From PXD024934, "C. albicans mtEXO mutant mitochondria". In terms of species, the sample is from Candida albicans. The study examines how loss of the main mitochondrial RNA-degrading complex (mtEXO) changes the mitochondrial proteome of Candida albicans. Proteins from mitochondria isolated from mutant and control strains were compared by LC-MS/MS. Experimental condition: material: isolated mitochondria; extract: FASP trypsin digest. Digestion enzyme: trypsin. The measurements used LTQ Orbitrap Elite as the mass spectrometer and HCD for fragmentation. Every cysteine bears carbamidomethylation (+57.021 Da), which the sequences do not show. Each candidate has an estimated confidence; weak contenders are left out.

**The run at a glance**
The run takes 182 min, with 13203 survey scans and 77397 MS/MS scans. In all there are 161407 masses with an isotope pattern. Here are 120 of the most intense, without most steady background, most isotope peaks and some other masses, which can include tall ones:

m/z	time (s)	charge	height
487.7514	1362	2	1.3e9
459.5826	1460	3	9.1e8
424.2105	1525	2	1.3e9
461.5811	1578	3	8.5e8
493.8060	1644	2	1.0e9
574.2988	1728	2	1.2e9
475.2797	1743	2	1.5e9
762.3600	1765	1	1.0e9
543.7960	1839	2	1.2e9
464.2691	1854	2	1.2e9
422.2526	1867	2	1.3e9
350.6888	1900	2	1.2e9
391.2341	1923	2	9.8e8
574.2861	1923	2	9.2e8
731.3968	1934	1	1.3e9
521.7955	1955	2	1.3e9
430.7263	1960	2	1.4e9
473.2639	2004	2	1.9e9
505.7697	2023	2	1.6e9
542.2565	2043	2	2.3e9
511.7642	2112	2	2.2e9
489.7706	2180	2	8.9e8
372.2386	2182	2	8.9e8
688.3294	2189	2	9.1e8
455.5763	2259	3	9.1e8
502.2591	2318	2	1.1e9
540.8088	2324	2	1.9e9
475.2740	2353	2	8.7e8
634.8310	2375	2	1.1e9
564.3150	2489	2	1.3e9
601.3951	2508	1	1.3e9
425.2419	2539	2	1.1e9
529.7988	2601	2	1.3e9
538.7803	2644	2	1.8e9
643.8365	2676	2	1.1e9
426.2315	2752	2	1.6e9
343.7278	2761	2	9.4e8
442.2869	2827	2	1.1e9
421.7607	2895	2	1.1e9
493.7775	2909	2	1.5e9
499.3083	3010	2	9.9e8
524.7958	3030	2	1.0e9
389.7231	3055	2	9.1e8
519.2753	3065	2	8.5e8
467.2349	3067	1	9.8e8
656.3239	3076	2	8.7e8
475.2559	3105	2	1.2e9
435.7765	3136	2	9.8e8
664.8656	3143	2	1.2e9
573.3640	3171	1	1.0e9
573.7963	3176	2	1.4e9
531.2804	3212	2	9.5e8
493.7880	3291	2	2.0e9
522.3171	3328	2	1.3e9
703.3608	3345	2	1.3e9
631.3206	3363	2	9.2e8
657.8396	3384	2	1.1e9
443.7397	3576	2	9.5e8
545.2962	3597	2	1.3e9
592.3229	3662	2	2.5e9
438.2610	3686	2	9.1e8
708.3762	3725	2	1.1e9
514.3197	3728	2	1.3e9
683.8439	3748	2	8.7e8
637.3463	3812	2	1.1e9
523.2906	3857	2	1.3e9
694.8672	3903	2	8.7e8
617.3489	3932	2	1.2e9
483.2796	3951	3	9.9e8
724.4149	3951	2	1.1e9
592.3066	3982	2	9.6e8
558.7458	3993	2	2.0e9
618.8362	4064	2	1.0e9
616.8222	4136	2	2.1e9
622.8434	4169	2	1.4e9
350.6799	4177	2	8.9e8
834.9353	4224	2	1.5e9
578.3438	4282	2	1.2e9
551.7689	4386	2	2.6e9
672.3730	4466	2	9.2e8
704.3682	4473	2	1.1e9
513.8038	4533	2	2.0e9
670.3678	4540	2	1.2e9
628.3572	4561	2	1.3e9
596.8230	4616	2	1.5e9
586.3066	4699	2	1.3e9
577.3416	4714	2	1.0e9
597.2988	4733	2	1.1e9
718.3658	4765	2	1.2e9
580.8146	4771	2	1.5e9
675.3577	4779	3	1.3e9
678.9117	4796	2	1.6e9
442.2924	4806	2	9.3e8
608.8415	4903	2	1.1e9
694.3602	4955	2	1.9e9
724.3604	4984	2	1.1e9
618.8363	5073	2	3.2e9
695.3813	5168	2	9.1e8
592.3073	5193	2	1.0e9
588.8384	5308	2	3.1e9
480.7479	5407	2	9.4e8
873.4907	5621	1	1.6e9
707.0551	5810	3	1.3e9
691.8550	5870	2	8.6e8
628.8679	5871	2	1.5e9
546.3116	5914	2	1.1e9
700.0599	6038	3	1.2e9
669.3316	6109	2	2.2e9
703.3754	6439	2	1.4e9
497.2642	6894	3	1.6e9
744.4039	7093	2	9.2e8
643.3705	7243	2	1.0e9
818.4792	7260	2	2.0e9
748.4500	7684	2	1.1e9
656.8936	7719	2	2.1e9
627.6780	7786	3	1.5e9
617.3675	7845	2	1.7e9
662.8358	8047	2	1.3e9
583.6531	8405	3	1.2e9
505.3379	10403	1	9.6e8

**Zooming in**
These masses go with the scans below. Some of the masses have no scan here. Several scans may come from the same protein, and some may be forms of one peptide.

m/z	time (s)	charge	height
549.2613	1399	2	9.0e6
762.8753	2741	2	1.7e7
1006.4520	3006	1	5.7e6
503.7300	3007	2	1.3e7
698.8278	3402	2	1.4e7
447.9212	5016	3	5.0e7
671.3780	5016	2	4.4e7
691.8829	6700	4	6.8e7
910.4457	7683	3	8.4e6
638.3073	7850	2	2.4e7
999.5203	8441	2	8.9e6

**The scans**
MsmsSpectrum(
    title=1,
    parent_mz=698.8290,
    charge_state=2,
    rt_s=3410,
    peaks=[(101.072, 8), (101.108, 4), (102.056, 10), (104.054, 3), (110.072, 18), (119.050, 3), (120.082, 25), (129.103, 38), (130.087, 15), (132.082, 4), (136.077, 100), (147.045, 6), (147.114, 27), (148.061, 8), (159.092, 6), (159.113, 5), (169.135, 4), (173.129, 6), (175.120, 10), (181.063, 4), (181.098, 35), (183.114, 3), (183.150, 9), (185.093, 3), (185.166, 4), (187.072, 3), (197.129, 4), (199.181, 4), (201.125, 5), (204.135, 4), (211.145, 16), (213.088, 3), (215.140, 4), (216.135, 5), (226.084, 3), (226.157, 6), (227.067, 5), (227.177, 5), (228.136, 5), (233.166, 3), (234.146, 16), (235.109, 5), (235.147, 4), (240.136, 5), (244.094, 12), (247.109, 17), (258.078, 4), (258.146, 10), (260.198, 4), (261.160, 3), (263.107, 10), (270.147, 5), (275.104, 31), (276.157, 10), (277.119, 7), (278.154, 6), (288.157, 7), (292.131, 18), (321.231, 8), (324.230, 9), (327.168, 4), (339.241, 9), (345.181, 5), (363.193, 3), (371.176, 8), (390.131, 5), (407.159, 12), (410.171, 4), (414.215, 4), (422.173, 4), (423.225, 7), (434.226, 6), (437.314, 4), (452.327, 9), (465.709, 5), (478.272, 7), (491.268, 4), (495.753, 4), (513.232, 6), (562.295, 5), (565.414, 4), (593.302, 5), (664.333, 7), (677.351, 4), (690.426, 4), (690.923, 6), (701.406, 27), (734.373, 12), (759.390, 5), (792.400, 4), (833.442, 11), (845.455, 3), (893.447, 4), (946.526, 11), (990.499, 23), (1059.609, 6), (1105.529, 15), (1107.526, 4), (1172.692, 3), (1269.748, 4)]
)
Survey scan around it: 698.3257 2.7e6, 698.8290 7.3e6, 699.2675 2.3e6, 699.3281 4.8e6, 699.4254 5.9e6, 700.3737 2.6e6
Fragment annotation:
147.114  y1
278.154  y2
478.272  y4
593.302  y5
664.333  y6
792.400  y7
893.447  y8
990.499  y9
495.753  y9^2
1105.529  y10
292.131  b2
407.159  b3
129.103  y1-H2O
130.087  y1-NH3
275.104  b2-NH3
390.131  b3-NH3
327.168  internal-PTQ
513.232  internal-PTQAD
101.072  immonium Q
101.108  immonium K
104.054  immonium M
136.077  immonium Y
Candidate: YQDPTQADSIMK - 0.99
Protein: Synaptobrevin homolog YKT6 (YKT6, Q5AI79)
Another precursor seems to contribute: KPLIIVGSGVAESK (2+), giving b2 226.157, y2 234.146, b3 339.241, y3 363.193, y4 434.226, b4 452.327, b5 565.414, y7 677.351, y8 734.373, y9 833.442, y10 946.526, y11 1059.609, y12 1172.692, y13 1269.748

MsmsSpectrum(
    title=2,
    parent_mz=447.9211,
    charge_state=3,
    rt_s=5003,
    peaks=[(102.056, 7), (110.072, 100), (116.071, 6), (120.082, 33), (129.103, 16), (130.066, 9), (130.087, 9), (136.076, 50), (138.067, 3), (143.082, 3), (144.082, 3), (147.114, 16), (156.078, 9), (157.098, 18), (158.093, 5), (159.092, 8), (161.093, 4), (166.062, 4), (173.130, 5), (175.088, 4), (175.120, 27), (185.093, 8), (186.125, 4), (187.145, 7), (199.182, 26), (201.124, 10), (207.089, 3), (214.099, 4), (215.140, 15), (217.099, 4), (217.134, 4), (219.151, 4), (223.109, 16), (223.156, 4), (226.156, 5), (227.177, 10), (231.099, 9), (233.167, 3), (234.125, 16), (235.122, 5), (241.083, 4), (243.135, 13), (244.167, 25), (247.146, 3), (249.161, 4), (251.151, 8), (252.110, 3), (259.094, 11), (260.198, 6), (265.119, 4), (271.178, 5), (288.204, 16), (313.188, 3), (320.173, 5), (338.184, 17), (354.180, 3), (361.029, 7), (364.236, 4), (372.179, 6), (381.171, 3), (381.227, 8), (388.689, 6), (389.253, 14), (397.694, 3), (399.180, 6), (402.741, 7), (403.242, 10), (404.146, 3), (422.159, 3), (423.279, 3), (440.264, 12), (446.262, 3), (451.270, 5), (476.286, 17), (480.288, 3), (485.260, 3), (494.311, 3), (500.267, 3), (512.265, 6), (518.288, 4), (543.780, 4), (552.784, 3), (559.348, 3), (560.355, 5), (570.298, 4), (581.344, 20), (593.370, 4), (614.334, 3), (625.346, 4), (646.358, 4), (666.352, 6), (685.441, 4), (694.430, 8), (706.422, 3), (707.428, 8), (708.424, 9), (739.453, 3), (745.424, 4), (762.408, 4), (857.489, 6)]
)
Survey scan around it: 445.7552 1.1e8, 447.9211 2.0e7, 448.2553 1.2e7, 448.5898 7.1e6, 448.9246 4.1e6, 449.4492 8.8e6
Fragment annotation:
147.114  y1
244.167  y2
381.227  y3
494.311  y4
581.344  y5
694.430  y6
857.489  y7
227.177  b2
485.260  b4
129.103  y1-H2O
130.087  y1-NH3
226.156  y2-H2O
199.182  a2
320.173  internal-SLH-H2O
338.184  internal-SLH
372.179  internal-LEE
404.146  internal-EEY-H2O
422.159  internal-EEY
451.270  internal-LSLH
102.056  immonium E
110.072  immonium H
136.076  immonium Y
Candidate: ILEEYLSLHPK - 0.99
Protein: Synaptobrevin homolog YKT6 (YKT6, Q5AI79)

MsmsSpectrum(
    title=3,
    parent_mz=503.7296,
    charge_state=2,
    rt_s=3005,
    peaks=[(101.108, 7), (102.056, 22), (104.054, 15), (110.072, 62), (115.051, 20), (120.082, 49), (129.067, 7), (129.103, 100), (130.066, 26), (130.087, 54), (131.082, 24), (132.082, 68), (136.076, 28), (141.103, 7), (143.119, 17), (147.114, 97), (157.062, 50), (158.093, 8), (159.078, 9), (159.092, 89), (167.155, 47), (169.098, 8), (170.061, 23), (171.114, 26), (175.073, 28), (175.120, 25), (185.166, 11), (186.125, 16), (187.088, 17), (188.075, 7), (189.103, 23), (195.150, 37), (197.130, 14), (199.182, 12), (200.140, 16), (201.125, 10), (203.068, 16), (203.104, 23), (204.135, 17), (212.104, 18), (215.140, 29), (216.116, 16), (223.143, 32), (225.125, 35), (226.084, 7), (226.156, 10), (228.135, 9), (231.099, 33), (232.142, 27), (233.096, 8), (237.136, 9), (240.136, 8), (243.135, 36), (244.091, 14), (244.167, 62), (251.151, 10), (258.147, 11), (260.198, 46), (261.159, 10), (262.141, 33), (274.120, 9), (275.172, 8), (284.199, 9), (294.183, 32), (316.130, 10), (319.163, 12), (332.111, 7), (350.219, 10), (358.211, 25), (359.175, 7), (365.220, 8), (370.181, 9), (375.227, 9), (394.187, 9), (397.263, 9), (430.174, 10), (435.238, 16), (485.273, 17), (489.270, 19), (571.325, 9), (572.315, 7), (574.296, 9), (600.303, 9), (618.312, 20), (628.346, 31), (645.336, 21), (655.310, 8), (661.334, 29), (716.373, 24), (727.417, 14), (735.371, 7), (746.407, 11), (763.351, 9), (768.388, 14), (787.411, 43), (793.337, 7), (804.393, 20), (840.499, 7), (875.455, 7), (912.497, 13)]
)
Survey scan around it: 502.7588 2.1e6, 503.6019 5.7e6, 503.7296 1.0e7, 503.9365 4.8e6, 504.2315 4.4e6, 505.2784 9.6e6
Fragment annotation:
147.114  y1
262.141  y2
375.227  y3
489.270  y4
618.312  y5
804.393  y6
203.068  b2
129.103  y1-H2O
130.087  y1-NH3
600.303  y5-H2O
394.187  y6-NH3^2
175.073  a2
101.108  immonium K
102.056  immonium E
159.092  immonium W
Candidate: SDWENIDK - 0.99
Protein: Synaptobrevin homolog YKT6 (YKT6, Q5AI79)

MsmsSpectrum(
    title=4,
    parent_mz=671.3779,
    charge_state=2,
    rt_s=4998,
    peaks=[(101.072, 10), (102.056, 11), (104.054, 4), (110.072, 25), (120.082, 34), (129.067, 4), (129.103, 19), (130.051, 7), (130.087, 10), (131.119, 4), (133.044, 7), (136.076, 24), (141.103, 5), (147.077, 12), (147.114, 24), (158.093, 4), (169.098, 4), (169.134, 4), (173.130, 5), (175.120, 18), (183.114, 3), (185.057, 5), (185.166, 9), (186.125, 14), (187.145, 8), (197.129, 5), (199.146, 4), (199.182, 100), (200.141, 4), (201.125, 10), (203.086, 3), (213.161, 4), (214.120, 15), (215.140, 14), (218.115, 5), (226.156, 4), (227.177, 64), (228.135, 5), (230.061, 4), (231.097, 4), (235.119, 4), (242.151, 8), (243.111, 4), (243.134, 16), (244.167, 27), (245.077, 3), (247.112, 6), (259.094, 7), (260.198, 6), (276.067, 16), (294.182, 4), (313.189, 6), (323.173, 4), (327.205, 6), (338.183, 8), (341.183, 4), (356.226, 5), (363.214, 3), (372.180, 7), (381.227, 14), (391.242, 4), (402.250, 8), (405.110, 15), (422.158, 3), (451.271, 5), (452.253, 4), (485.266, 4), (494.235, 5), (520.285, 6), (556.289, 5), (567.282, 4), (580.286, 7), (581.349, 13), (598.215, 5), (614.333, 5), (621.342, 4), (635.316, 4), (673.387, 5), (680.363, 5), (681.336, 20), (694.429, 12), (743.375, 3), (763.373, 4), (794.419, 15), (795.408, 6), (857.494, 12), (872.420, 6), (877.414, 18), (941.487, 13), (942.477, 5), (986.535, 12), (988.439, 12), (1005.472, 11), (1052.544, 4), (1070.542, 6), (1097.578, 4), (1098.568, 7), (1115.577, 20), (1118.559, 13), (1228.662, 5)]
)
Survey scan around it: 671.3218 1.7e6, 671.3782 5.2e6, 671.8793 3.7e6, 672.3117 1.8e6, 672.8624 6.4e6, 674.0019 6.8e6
Same neutral mass as scan 2, at another charge and at about the same time. The peaks in common include that scan's b2, b4, y1, y2, y3, y5, y6 and y7.
Fragment annotation:
147.114  y1
244.167  y2
381.227  y3
581.349  y5
694.429  y6
857.494  y7
986.535  y8
1115.577  y9
1228.662  y10
227.177  b2
485.266  b4
129.103  y1-H2O
130.087  y1-NH3
226.156  y2-H2O
363.214  y3-H2O
1097.578  y9-H2O
199.182  a2
338.183  internal-SLH
372.180  internal-LEE
422.158  internal-EEY
451.271  internal-LSLH
102.056  immonium E
110.072  immonium H
136.076  immonium Y
Candidate: ILEEYLSLHPK - 0.99
Protein: Synaptobrevin homolog YKT6 (YKT6, Q5AI79)

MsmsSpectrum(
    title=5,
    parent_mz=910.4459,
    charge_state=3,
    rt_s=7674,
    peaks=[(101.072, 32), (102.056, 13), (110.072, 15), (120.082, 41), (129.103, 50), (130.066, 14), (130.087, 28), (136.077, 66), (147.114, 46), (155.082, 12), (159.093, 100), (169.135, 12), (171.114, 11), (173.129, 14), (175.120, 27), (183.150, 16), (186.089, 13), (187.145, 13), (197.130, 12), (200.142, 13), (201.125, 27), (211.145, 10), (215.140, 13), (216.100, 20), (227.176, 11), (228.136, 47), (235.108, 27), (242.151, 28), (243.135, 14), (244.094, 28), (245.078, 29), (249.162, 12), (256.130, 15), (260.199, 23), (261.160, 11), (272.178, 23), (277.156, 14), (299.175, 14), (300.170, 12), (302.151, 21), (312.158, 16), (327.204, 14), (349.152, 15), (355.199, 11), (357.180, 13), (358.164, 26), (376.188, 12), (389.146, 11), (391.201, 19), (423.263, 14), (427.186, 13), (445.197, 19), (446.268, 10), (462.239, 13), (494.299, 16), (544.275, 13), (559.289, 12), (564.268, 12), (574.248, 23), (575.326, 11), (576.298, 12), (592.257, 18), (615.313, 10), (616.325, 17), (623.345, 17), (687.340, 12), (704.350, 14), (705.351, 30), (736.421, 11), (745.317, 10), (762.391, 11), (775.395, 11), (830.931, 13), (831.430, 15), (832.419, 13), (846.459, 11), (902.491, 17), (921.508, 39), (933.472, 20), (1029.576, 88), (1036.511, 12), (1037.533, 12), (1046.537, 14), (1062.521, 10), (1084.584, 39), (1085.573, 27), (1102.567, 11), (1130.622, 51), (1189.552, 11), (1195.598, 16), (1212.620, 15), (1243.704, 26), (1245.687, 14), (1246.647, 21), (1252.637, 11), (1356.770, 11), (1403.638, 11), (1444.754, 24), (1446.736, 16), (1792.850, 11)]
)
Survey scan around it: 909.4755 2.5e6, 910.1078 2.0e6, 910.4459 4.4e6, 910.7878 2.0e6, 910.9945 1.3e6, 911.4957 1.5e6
Fragment annotation:
147.114  y1
260.199  y2
423.263  y3
494.299  y4
623.345  y5
736.421  y6
921.508  y8
1084.584  y9
1212.620  y10
389.146  b3
745.317  b6
129.103  y1-H2O
130.087  y1-NH3
1195.598  y10-NH3
299.175  internal-GQL
349.152  internal-QYG
357.180  internal-ENI
462.239  internal-LQYG
101.072  immonium Q
102.056  immonium E
136.077  immonium Y
159.093  immonium W
Candidate: SDWENIDKANETLQYGQLEAYLK with an M+1 precursor - 0.90 or SDWENIDKAN(+0.98)ETLQYGQLEAYLK - 0.05
Protein: Synaptobrevin homolog YKT6 (YKT6, Q5AI79)

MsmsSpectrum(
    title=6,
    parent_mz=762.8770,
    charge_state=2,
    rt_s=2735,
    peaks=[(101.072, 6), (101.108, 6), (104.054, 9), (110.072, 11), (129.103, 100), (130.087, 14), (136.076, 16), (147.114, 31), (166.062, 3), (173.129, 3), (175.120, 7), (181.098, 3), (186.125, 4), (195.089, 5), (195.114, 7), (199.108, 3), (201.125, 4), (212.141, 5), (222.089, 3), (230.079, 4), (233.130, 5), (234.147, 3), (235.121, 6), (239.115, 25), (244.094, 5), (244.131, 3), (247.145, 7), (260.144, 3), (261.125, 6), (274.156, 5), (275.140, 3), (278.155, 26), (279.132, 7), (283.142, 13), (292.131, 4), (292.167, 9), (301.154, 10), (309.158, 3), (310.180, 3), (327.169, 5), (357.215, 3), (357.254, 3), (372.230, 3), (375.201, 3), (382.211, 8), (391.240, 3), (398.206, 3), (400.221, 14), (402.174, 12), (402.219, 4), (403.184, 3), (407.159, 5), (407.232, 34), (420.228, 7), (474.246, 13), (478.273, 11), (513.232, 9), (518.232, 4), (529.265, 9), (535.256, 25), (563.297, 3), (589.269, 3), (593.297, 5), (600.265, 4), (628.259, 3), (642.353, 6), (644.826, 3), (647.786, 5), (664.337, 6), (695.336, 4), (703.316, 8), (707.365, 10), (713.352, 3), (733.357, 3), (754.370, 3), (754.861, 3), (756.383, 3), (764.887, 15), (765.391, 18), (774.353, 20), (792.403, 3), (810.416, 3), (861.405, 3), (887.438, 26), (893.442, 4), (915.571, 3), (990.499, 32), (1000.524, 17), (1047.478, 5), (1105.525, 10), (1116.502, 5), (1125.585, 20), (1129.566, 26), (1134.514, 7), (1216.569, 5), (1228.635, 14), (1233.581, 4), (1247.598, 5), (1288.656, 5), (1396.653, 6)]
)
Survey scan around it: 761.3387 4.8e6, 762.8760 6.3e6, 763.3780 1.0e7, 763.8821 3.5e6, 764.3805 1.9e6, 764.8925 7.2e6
Relative to scan 1, this peptide measures about 128.10 Da heavier. Recurring here: that scan's y2, y4, y5, y6, y7, y8, y9 and y10. Moved by the same mass: scan 1's b2 to 420.228 (b3 here), b3 to 535.256 (b4 here).
Fragment annotation:
147.114  y1
278.155  y2
391.240  y3
478.273  y4
593.297  y5
664.337  y6
792.403  y7
893.442  y8
990.499  y9
1105.525  y10
1233.581  y11
1396.653  y12
292.167  b2
420.228  b3
535.256  b4
733.357  b6
1047.478  b9
1134.514  b10
1247.598  b11
129.103  y1-H2O
130.087  y1-NH3
260.144  y2-H2O
261.125  y2-NH3
1216.569  y11-NH3
274.156  b2-H2O
275.140  b2-NH3
402.219  b3-H2O
518.232  b4-NH3
1116.502  b10-H2O
101.108  a1
754.370  prec-NH3^2
283.142  internal-TQA-H2O
301.154  internal-TQA
309.158  internal-PTQ-H2O
327.169  internal-PTQ
398.206  internal-PTQA
407.159  internal-YQD
513.232  internal-PTQAD
600.265  internal-PTQADS
101.072  immonium Q
104.054  immonium M
136.076  immonium Y
Candidate: KYQDPTQADSIMK - 0.99
Protein: Synaptobrevin homolog YKT6 (YKT6, Q5AI79)

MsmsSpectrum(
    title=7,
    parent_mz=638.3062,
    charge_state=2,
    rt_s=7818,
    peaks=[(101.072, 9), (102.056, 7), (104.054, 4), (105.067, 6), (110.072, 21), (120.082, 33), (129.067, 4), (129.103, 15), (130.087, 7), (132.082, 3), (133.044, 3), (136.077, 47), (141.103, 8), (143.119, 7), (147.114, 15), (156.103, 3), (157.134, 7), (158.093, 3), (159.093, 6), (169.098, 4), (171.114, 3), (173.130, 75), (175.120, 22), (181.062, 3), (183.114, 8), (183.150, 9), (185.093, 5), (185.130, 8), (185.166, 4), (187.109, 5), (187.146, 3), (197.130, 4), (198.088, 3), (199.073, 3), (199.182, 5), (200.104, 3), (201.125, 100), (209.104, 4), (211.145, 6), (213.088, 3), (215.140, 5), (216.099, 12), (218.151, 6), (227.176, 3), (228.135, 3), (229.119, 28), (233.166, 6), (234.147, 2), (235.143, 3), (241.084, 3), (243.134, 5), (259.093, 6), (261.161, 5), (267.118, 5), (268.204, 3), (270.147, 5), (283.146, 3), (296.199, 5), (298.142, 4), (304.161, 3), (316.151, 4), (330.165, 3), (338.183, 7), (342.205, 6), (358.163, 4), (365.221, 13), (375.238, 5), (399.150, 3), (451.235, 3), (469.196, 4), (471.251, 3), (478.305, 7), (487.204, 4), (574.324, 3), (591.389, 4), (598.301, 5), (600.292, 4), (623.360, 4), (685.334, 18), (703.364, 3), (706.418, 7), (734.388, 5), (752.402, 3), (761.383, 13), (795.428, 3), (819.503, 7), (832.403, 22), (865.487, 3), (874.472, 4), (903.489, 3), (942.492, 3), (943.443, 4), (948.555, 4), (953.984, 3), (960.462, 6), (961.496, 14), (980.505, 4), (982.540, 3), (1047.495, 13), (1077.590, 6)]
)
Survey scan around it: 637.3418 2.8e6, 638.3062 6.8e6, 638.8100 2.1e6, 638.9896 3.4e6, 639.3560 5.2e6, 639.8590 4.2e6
Fragment annotation:
175.120  y1
304.161  y2
451.235  y3
598.301  y4
685.334  y5
832.403  y6
960.462  y7
1047.495  y8
229.119  b2
316.151  b3
158.093  y1-NH3
943.443  y7-NH3
298.142  b3-H2O
201.125  a2
101.072  immonium Q
102.056  immonium E
120.082  immonium F
Candidate: DLSQFSFFER - 0.99
Protein: Synaptobrevin homolog YKT6 (YKT6, Q5AI79)

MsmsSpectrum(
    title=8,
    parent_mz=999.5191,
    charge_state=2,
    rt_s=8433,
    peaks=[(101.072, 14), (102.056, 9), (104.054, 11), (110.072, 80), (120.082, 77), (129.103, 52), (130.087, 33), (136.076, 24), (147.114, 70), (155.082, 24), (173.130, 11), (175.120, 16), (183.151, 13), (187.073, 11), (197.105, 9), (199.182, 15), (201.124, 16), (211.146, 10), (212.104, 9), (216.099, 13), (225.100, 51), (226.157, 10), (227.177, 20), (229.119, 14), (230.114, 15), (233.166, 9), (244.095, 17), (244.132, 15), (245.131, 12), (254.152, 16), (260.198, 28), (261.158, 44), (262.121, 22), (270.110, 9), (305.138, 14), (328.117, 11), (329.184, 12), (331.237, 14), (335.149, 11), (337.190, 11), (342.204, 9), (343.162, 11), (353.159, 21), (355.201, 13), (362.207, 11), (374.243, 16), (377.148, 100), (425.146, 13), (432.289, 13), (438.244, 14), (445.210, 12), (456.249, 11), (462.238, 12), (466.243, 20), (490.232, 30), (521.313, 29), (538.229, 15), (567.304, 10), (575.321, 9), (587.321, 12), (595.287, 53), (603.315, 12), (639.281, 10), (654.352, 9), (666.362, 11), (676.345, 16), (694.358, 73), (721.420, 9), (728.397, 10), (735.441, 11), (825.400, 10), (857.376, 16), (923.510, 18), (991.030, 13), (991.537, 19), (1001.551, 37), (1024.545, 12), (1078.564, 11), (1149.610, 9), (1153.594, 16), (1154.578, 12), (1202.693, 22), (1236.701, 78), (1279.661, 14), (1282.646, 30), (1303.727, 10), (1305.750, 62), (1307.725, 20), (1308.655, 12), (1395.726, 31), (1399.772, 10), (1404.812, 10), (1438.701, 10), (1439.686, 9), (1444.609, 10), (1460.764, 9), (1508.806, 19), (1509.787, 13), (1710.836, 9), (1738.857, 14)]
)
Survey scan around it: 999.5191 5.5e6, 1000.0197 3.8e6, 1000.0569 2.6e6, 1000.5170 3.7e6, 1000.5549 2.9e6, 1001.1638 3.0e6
Fragment annotation: nothing assigned
Candidate: no confident match

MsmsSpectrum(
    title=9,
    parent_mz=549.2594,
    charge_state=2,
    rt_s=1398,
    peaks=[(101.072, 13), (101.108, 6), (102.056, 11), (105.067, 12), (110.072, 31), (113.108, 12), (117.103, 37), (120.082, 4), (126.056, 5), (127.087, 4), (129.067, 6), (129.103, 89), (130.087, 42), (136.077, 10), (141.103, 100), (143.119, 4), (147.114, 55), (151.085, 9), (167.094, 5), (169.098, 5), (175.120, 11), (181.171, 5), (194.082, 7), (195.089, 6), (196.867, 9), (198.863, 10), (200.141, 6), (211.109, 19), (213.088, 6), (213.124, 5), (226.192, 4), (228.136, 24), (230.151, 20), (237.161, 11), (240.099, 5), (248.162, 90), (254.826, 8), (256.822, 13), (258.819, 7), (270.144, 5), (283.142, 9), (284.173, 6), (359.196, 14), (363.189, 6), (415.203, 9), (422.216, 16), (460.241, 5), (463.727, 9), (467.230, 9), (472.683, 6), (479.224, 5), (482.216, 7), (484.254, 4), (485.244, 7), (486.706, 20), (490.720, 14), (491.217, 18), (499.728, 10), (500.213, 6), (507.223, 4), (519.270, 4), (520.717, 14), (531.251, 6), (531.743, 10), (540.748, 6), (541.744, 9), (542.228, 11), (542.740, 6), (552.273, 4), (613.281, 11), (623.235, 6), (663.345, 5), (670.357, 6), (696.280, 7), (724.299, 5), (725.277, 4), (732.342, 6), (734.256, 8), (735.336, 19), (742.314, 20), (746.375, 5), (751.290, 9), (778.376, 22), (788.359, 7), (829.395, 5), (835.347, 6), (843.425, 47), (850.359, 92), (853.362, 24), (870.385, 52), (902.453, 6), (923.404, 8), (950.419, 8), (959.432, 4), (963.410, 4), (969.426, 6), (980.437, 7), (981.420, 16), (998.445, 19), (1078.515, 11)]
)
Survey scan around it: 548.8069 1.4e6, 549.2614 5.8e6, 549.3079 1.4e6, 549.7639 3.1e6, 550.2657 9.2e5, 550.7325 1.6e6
Fragment annotation:
147.114  y1
248.162  y2
363.189  y3
613.281  y5
870.385  y7
998.445  y8
499.728  y8^2
228.136  b2
485.244  b4
735.336  b6
850.359  b7
129.103  y1-H2O
130.087  y1-NH3
230.151  y2-H2O
853.362  y7-NH3
980.437  y8-H2O
981.420  y8-NH3
490.720  y8-H2O^2
491.217  y8-NH3^2
211.109  b2-NH3
467.230  b4-H2O
200.141  a2
540.748  prec-NH3^2
101.072  immonium Q
101.108  immonium K
102.056  immonium E
Candidate: VQQELDDTK with a sodium ion in place of a proton (+21.982 Da); the site is not settled - 0.90
Protein: Synaptobrevin homolog YKT6 (YKT6, Q5AI79)

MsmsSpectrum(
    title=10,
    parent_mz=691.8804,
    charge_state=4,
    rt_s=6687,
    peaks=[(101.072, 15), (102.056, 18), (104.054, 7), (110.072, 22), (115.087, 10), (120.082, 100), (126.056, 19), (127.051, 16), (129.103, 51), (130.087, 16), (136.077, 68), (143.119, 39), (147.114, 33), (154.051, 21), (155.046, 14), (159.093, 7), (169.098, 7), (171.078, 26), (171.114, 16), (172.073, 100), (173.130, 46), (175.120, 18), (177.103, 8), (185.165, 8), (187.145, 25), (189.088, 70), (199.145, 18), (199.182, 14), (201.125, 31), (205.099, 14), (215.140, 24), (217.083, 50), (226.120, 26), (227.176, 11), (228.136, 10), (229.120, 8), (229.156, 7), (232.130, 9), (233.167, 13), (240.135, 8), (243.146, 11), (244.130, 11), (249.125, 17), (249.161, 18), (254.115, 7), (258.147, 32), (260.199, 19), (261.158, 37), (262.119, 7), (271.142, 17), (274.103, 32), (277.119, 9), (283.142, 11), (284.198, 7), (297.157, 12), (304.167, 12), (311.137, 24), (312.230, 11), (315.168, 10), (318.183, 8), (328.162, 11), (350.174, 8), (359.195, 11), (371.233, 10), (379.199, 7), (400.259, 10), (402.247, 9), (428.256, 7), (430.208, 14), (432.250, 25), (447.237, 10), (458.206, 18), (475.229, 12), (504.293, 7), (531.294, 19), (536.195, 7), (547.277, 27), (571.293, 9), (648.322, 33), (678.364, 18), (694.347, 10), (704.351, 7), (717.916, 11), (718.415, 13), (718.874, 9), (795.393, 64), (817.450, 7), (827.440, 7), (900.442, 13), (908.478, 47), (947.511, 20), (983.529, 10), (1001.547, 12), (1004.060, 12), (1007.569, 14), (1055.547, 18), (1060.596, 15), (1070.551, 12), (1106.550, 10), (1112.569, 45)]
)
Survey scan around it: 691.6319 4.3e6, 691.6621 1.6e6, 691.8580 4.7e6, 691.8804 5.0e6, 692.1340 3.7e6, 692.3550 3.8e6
Fragment annotation:
147.114  y1
261.158  y2
717.916  y12^2
947.511  y16^2
1004.060  y17^2
1060.596  y18^2
217.083  b2
274.103  b3
129.103  y1-H2O
130.087  y1-NH3
243.146  y2-H2O
244.130  y2-NH3
189.088  a2
240.135  internal-GIS-H2O
258.147  internal-GIS
284.198  internal-GII
315.168  internal-GISG
371.233  internal-ISGI
102.056  immonium E
136.077  immonium Y
718.415  y12^2 M+1
Candidate: SEGISGIIITDKDYPVRPAYTLINK with an M+1 precursor - 0.90
Protein: Synaptobrevin homolog YKT6 (YKT6, Q5AI79)

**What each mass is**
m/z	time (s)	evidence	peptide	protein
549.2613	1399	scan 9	VQQELDDTK plus a sodium ion in place of a proton (+21.982 Da), site not determined	YKT6
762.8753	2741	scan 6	KYQDPTQADSIMK	YKT6
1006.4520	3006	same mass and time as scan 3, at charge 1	SDWENIDK	YKT6
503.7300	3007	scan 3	SDWENIDK	YKT6
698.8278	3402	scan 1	YQDPTQADSIMK	YKT6
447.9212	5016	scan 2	ILEEYLSLHPK	YKT6
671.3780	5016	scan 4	ILEEYLSLHPK	YKT6
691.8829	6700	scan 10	SEGISGIIITDKDYPVRPAYTLINK with an M+1 precursor	YKT6
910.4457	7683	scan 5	SDWENIDKANETLQYGQLEAYLK with an M+1 precursor	YKT6
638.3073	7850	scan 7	DLSQFSFFER	YKT6
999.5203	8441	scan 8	unknown	-

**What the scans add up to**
- Scans 1, 2, 3, 4, 5, 6, 7, 9 and 10: 8 peptides of Synaptobrevin homolog YKT6 (YKT6, Q5AI79). These scans cover residues 24-33 and 72-152 of its 200 residues.